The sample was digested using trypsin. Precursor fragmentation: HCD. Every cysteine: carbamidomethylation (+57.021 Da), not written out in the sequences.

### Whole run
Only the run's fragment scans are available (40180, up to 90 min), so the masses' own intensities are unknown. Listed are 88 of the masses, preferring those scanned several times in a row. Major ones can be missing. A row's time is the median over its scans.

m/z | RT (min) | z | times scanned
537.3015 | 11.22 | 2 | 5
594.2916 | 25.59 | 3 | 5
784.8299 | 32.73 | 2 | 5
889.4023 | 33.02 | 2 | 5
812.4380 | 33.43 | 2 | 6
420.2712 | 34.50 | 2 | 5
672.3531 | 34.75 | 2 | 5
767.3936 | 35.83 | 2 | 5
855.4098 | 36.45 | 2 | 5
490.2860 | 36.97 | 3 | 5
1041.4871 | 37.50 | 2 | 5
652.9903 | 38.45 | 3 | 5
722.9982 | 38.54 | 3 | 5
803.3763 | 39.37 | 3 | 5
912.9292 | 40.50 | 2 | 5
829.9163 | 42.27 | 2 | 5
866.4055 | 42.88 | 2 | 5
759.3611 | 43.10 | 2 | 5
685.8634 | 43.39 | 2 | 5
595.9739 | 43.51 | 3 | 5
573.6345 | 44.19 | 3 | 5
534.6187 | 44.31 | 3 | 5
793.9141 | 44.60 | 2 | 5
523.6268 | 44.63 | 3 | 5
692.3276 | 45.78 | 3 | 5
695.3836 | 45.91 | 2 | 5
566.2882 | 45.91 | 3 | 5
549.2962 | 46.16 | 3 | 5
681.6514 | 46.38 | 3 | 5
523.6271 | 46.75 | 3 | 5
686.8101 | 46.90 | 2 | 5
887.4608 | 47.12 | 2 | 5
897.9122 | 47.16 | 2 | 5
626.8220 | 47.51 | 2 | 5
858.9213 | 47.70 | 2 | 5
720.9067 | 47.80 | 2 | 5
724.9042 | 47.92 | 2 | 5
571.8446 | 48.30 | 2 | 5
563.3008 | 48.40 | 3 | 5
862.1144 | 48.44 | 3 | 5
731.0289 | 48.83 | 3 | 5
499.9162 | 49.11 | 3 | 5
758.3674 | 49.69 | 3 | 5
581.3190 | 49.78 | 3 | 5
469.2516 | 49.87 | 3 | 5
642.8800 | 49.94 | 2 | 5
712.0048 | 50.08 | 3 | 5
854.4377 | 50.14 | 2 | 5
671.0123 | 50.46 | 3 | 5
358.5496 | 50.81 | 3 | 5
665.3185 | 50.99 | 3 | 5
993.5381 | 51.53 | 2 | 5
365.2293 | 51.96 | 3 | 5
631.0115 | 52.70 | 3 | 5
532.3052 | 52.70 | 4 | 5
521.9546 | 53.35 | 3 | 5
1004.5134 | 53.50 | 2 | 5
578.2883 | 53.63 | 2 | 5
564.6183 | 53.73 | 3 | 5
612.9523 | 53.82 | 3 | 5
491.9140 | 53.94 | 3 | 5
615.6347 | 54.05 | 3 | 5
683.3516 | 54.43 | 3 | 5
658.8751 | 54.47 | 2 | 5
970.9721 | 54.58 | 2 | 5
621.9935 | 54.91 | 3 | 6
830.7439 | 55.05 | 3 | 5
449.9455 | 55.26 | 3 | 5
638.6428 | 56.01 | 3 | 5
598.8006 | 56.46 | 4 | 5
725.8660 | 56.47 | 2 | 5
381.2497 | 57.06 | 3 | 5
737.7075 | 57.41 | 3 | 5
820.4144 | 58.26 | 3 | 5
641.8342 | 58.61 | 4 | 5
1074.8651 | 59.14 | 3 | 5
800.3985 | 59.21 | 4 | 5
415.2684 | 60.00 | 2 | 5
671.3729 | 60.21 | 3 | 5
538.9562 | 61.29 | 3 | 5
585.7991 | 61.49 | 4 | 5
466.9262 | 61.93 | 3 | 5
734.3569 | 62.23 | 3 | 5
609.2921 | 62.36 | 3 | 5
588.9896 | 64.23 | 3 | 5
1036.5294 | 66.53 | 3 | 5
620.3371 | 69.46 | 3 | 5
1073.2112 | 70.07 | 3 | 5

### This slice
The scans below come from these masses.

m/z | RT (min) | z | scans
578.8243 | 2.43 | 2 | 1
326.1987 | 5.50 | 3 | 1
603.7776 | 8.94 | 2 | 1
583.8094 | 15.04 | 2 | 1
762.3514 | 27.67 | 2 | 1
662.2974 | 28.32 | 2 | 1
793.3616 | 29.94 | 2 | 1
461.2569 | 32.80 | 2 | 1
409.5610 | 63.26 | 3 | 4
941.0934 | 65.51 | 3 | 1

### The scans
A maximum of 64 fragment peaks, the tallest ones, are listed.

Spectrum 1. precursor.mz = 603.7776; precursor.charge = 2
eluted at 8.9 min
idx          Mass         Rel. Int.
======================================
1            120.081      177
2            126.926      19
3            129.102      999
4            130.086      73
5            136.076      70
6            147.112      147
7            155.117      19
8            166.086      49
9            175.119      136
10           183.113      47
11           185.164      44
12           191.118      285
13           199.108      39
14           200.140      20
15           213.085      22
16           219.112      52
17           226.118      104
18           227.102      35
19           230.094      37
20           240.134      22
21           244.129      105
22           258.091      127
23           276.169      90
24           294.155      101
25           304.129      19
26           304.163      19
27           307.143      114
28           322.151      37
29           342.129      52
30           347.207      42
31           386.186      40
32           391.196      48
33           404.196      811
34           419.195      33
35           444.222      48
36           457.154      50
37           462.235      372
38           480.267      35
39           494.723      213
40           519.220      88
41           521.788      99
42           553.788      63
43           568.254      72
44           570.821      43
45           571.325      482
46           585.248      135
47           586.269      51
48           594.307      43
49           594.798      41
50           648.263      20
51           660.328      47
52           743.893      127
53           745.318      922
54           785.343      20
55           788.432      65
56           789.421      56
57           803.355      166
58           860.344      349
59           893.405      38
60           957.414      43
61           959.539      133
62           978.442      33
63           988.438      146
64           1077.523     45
Possible peptides:
- AFKDPEDPCK, probability 0.99
Peak assignments: 147.112: y1 +K | 307.143: y2 +C | 404.196: y3 +P | 519.220: y4 +D | 648.263: y5 +E | 745.318: y6 +P | 860.344: y7 +D | 988.438: y8 +K | 494.723: y8^2+ | 568.254: y9^2+ +F | 219.112: b2 +AF | 347.207: b3 +K | 462.235: b4 +D | 803.355: b7 +PED | 129.102: y1-18 | 130.086: y1-17 | 386.186: y3-18 | 444.222: b4-18 | 785.343: b7-18 | 191.118: a2 | 199.108: internal-PE-28 | 213.085: internal-DP | 227.102: internal-PE | 230.094: internal-PC-28 | 244.129: internal-KD | 258.091: internal-PC | 276.169: internal-FK | 342.129: internal-DPE | 391.196: internal-FKD | 457.154: internal-DPED | 120.081: imm(F)

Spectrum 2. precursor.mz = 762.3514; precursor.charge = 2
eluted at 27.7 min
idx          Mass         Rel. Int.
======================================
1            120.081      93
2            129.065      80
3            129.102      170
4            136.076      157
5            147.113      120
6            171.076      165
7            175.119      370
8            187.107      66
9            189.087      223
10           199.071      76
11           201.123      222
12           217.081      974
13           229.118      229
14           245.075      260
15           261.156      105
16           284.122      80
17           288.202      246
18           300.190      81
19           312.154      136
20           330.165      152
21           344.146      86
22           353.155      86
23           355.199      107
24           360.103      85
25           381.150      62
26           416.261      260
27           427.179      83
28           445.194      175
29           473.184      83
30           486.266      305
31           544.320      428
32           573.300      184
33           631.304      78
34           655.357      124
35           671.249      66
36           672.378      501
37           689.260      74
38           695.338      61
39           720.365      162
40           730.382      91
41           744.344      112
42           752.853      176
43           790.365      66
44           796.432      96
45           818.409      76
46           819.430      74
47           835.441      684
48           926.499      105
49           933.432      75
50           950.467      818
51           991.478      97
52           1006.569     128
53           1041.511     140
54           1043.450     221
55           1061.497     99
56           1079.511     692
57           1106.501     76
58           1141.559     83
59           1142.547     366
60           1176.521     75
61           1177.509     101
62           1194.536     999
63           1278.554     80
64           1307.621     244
Possible peptides:
- TDLDEDYQQQLR, probability 0.99
Peak assignments: 175.119: y1 +R | 288.202: y2 +L | 416.261: y3 +Q | 544.320: y4 +Q | 672.378: y5 +Q | 835.441: y6 +Y | 950.467: y7 +D | 1079.511: y8 +E | 1194.536: y9 +D | 1307.621: y10 +L | 217.081: b2 +TD | 330.165: b3 +L | 445.194: b4 +D | 689.260: b6 +ED | 655.357: y5-17 | 818.409: y6-17 | 933.432: y7-17 | 1061.497: y8-18 | 1176.521: y9-18 | 1177.509: y9-17 | 199.071: b2-18 | 312.154: b3-18 | 427.179: b4-18 | 671.249: b6-18 | 189.087: a2 | 201.123: internal-DL-28 | 229.118: internal-DL | 245.075: internal-DE | 344.146: internal-DLD | 360.103: internal-DED | 473.184: internal-DLDE | 136.076: imm(Y)

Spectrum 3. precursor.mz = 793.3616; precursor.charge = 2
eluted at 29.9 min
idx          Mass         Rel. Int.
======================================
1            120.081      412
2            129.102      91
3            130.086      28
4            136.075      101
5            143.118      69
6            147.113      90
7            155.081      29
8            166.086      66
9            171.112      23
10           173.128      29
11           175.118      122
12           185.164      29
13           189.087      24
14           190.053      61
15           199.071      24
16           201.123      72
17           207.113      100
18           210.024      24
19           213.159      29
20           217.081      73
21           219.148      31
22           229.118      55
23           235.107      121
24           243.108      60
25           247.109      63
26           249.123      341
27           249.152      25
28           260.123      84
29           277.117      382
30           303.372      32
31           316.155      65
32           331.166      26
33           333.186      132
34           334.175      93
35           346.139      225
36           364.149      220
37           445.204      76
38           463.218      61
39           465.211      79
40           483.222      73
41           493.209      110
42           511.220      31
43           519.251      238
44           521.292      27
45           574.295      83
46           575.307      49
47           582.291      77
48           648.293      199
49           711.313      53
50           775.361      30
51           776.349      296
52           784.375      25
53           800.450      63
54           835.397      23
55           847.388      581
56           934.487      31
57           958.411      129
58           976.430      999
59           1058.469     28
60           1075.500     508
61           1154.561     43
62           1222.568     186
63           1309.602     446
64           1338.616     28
Possible peptides:
- FESFVEAQEGEGTR, probability 0.99
Peak assignments: 175.118: y1 +R | 333.186: y3 +GT | 519.251: y5 +GE | 648.293: y6 +E | 776.349: y7 +Q | 847.388: y8 +A | 976.430: y9 +E | 1075.500: y10 +V | 1222.568: y11 +F | 1309.602: y12 +S | 277.117: b2 +FE | 364.149: b3 +S | 511.220: b4 +F | 445.204: y4-17 | 958.411: y9-18 | 1058.469: y10-17 | 711.313: y13-17^2+ | 346.139: b3-18 | 493.209: b4-18 | 249.123: a2 | 483.222: a4 | 189.087: internal-ES-28 | 199.071: internal-ES-18 | 201.123: internal-VE-28 | 207.113: internal-SF-28 | 217.081: internal-ES | 229.118: internal-VE | 235.107: internal-SF | 334.175: internal-SFV | 463.218: internal-ESFV | 120.081: imm(F)

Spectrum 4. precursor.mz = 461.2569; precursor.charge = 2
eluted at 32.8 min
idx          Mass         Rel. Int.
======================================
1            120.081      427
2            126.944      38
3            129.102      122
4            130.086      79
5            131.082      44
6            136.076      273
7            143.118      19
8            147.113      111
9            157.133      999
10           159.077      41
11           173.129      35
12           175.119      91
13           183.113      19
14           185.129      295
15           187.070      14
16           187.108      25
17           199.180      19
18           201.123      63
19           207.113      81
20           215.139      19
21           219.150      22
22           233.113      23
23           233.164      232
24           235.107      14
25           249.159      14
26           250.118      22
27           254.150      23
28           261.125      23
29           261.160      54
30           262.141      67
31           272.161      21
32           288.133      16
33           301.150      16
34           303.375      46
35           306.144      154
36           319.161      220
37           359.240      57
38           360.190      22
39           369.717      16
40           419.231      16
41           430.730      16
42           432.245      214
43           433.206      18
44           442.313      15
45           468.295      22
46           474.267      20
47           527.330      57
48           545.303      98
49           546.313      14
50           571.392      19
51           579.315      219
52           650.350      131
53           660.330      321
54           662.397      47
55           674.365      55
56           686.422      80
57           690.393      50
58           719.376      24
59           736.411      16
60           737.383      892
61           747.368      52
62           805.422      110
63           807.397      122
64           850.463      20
Possible peptides:
- ALSAFLGDK, probability 0.99
Peak assignments: 147.113: y1 +K | 262.141: y2 +D | 319.161: y3 +G | 432.245: y4 +L | 579.315: y5 +F | 650.350: y6 +A | 737.383: y7 +S | 850.463: y8 +L | 185.129: b2 +AL | 272.161: b3 +S | 129.102: y1-18 | 130.086: y1-17 | 301.150: y3-18 | 719.376: y7-18 | 360.190: y7-18^2+ | 254.150: b3-18 | 157.133: a2 | 131.082: internal-SA-28 | 159.077: internal-SA | 173.129: internal-LS-28 | 183.113: internal-LS-18 | 201.123: internal-LS | 233.164: internal-FL-28 | 261.160: internal-FL | 288.133: internal-SAF-18 | 306.144: internal-SAF | 419.231: internal-LSAF | 433.206: internal-FLGD | 120.081: imm(F)

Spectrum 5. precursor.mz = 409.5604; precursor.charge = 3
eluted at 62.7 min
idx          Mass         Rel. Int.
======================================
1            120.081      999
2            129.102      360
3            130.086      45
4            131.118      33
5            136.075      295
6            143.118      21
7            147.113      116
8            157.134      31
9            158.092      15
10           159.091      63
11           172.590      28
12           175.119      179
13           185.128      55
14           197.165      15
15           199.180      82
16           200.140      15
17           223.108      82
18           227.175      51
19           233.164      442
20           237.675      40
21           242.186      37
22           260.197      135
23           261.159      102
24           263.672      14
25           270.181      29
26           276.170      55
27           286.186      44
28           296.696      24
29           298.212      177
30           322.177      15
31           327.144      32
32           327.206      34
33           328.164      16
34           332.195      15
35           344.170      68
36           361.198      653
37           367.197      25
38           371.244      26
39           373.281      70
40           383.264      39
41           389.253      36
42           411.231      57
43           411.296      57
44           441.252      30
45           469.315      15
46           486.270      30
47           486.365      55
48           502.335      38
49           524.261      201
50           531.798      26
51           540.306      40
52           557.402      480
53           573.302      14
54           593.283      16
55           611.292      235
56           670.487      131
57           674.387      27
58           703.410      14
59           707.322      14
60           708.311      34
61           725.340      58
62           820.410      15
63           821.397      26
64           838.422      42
Possible peptides:
- FKLLNSYWR, probability 0.99
Peak assignments: 175.119: y1 +R | 361.198: y2 +W | 524.261: y3 +Y | 611.292: y4 +S | 725.340: y5 +N | 838.422: y6 +L | 540.306: y8^2+ +KL | 276.170: b2 +FK | 389.253: b3 +L | 502.335: b4 +L | 703.410: b6 +NS | 158.092: y1-17 | 344.170: y2-17 | 172.590: y2-17^2+ | 593.283: y4-18 | 707.322: y5-18 | 708.311: y5-17 | 820.410: y6-18 | 821.397: y6-17 | 531.798: y8-17^2+ | 371.244: b3-18 | 199.180: internal-LL-28 | 227.175: internal-LL | 242.186: internal-KL | 469.315: internal-KLLN | 120.081: imm(F) | 136.075: imm(Y) | 159.091: imm(W)

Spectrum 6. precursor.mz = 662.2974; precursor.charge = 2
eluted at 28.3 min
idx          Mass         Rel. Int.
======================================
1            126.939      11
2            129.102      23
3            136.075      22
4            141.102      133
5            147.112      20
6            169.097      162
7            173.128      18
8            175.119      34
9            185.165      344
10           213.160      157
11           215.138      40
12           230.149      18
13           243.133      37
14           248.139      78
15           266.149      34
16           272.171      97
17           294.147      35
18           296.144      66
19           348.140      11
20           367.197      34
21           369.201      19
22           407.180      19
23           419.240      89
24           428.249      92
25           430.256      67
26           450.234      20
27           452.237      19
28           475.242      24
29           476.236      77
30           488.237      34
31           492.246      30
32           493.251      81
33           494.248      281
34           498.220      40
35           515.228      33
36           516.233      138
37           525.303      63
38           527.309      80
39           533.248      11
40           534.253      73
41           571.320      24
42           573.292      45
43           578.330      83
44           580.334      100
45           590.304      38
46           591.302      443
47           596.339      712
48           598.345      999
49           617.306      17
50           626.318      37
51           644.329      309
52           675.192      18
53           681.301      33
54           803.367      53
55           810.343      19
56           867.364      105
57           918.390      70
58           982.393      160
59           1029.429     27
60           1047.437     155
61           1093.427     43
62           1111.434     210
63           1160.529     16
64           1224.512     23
Possible peptides:
- VLEDGEM[Oxidation]DFPR, probability 0.99
Peak assignments: 175.119: y1 +R | 272.171: y2 +P | 419.240: y3 +F | 681.301: y5 +M[Oxidation]D | 810.343: y6 +E | 867.364: y7 +G | 982.393: y8 +D | 1111.434: y9 +E | 1224.512: y10 +L | 213.160: b2 +VL | 617.306: y5-64 | 803.367: y7-64 | 918.390: y8-64 | 1047.437: y9-64 | 1093.427: y9-18 | 185.165: a2

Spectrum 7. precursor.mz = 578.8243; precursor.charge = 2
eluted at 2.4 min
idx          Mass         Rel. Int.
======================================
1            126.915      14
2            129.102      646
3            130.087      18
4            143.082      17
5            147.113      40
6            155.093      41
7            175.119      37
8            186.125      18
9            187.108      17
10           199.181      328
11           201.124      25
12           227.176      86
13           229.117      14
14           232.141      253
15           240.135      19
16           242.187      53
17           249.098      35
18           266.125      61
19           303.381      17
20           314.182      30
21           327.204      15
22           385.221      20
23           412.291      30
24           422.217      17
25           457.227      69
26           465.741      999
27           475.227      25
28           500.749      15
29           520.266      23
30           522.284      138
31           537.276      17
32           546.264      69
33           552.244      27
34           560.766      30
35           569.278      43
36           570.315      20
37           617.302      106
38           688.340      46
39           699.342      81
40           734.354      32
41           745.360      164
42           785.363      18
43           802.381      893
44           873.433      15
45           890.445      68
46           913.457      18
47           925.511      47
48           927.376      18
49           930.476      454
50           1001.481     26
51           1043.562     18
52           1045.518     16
Possible peptides:
- IIKGGAAAQDGR, probability 0.99
Peak assignments: 175.119: y1 +R | 232.141: y2 +G | 475.227: y4 +QD | 546.264: y5 +A | 617.302: y6 +A | 688.340: y7 +A | 745.360: y8 +G | 802.381: y9 +G | 930.476: y10 +K | 465.741: y10^2+ | 1043.562: y11 +I | 522.284: y11^2+ | 227.176: b2 +II | 412.291: b4 +KG | 925.511: b10 | 913.457: y10-17 | 457.227: y10-17^2+ | 199.181: a2 | 570.315: prec-17^2+ | 143.082: internal-AA | 186.125: internal-KG | 242.187: internal-IK | 314.182: internal-KGGA

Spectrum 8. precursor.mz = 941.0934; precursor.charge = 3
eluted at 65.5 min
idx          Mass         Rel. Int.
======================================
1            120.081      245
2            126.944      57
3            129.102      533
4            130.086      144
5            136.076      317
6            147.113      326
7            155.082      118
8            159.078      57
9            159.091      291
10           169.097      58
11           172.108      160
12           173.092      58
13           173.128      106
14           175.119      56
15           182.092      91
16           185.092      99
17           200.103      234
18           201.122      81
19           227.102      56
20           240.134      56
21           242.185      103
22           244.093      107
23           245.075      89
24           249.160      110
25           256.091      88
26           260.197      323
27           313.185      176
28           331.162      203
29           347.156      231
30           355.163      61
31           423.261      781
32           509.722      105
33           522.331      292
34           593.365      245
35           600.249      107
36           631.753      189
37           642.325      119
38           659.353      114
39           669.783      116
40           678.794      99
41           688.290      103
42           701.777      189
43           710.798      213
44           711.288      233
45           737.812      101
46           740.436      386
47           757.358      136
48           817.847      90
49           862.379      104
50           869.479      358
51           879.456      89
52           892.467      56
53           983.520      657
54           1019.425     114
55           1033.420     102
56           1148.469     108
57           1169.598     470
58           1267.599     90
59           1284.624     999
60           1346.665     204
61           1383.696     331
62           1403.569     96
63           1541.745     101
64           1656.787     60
Possible peptides:
- QALKAM[Oxidation]DM[Oxidation]DEDGTVDWNEFAVYLK, probability 0.99
Peak assignments: 147.113: y1 +K | 260.197: y2 +L | 423.261: y3 +Y | 522.331: y4 +V | 593.365: y5 +A | 740.436: y6 +F | 869.479: y7 +E | 983.520: y8 +N | 1169.598: y9 +W | 1284.624: y10 +D | 1383.696: y11 +V | 1656.787: y14 +DGT | 200.103: b2 +QA | 313.185: b3 +L | 659.353: b6 +KAM[Oxidation] | 129.102: y1-18 | 130.086: y1-17 | 242.185: y2-18 | 1267.599: y10-17 | 182.092: b2-18 | 642.325: b6-17 | 757.358: b7-17 | 1019.425: b9-17 | 509.722: b9-18^2+ | 1148.469: b10-17 | 631.753: b11-18^2+ | 711.288: b13-17^2+ | 172.108: a2 | 159.078: internal-GT | 173.128: internal-TV-28 | 201.122: internal-TV | 244.093: internal-NE | 245.075: internal-DE | 120.081: imm(F) | 136.076: imm(Y) | 159.091: imm(W)

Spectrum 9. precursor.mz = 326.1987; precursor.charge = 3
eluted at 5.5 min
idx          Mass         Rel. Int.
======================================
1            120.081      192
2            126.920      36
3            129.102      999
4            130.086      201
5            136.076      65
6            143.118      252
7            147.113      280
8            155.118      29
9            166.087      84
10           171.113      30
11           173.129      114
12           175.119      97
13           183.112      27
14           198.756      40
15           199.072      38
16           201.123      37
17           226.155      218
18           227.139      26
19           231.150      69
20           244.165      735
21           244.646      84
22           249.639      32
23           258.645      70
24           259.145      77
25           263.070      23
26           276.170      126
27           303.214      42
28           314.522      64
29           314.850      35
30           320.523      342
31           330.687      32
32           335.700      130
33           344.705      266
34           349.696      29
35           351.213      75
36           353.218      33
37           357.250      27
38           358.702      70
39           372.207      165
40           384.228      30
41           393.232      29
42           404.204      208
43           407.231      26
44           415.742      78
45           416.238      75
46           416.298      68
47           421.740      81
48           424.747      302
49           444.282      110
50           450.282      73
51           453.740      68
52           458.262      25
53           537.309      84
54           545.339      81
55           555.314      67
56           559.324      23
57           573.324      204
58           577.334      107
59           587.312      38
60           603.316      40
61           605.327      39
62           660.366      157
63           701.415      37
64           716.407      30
Possible peptides:
- KFKESLPK, probability 0.99
Peak assignments: 147.113: y1 +K | 244.165: y2 +P | 357.250: y3 +L | 444.282: y4 +S | 573.324: y5 +E | 701.415: y6 +K | 351.213: y6^2+ | 424.747: y7^2+ +F | 276.170: b2 +KF | 415.742: b7^2+ | 129.102: y1-18 | 130.086: y1-17 | 226.155: y2-18 | 227.139: y2-17 | 555.314: y5-18 | 416.238: y7-17^2+ | 259.145: b2-17 | 258.645: b4-17^2+ | 603.316: b5-17 | 358.702: b6-17^2+ | 407.231: b7-17^2+ | 320.523: prec-17^3+ | 173.129: internal-SL-28 | 183.112: internal-SL-18 | 201.123: internal-SL | 458.262: internal-KESL | 120.081: imm(F)

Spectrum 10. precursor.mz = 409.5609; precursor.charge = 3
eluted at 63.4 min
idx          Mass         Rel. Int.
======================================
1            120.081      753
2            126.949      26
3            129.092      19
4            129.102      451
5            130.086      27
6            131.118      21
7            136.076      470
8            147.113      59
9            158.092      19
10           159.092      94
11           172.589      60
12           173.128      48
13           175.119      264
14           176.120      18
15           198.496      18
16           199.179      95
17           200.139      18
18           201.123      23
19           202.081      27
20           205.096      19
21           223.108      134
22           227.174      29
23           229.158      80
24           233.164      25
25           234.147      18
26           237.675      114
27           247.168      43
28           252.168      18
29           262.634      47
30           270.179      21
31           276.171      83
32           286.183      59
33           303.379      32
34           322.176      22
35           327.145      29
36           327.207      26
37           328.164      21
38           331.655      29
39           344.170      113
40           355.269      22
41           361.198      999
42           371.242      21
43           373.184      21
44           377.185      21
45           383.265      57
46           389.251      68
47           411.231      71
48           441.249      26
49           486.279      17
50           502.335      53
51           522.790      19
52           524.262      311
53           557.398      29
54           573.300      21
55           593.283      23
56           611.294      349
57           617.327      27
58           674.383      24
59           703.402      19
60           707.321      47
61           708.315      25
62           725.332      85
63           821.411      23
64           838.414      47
The same precursor as scan 5. Shared peaks include scan 5's b4, b6, y1, y2, y3, y4, y5 and y6.
Possible peptides:
- FKLLNSYWR, probability 0.99
Peak assignments: 175.119: y1 +R | 361.198: y2 +W | 524.262: y3 +Y | 262.634: y3^2+ | 611.294: y4 +S | 725.332: y5 +N | 838.414: y6 +L | 276.171: b2 +FK | 389.251: b3 +L | 502.335: b4 +L | 703.402: b6 +NS | 158.092: y1-17 | 344.170: y2-17 | 172.589: y2-17^2+ | 593.283: y4-18 | 707.321: y5-18 | 708.315: y5-17 | 371.242: b3-18 | 199.179: internal-LL-28 | 202.081: internal-NS | 227.174: internal-LL | 355.269: internal-KLL | 120.081: imm(F) | 136.076: imm(Y) | 159.092: imm(W) | 176.120: y1 isotope

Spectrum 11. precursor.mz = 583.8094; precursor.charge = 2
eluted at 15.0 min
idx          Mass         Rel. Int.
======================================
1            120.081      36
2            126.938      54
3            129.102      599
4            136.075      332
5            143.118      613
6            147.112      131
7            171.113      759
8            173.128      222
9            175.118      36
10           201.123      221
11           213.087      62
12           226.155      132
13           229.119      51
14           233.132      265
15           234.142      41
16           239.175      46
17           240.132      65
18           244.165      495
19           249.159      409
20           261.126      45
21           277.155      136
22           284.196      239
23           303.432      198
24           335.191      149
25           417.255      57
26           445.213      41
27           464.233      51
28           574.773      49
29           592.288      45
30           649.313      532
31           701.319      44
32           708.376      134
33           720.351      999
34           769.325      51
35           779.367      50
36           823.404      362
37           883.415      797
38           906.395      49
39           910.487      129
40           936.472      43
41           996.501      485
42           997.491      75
Possible peptides:
- AVLYAGQETSK, probability 0.99
Peak assignments: 147.112: y1 +K | 234.142: y2 +S | 335.191: y3 +T | 464.233: y4 +E | 592.288: y5 +Q | 649.313: y6 +G | 720.351: y7 +A | 883.415: y8 +Y | 996.501: y9 +L | 171.113: b2 +AV | 284.196: b3 +L | 129.102: y1-18 | 143.118: a2 | 249.159: internal-LY-28 | 277.155: internal-LY | 136.075: imm(Y)

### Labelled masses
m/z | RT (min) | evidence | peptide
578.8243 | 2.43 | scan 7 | IIKGGAAAQDGR
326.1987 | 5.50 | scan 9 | KFKESLPK
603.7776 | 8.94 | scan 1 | AFKDPEDPCK
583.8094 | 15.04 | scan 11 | AVLYAGQETSK
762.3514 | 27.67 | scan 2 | TDLDEDYQQQLR
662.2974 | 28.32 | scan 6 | VLEDGEM[Oxidation]DFPR
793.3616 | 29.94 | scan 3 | FESFVEAQEGEGTR
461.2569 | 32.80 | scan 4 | ALSAFLGDK
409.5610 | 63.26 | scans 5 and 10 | FKLLNSYWR
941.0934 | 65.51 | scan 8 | QALKAM[Oxidation]DM[Oxidation]DEDGTVDWNEFAVYLK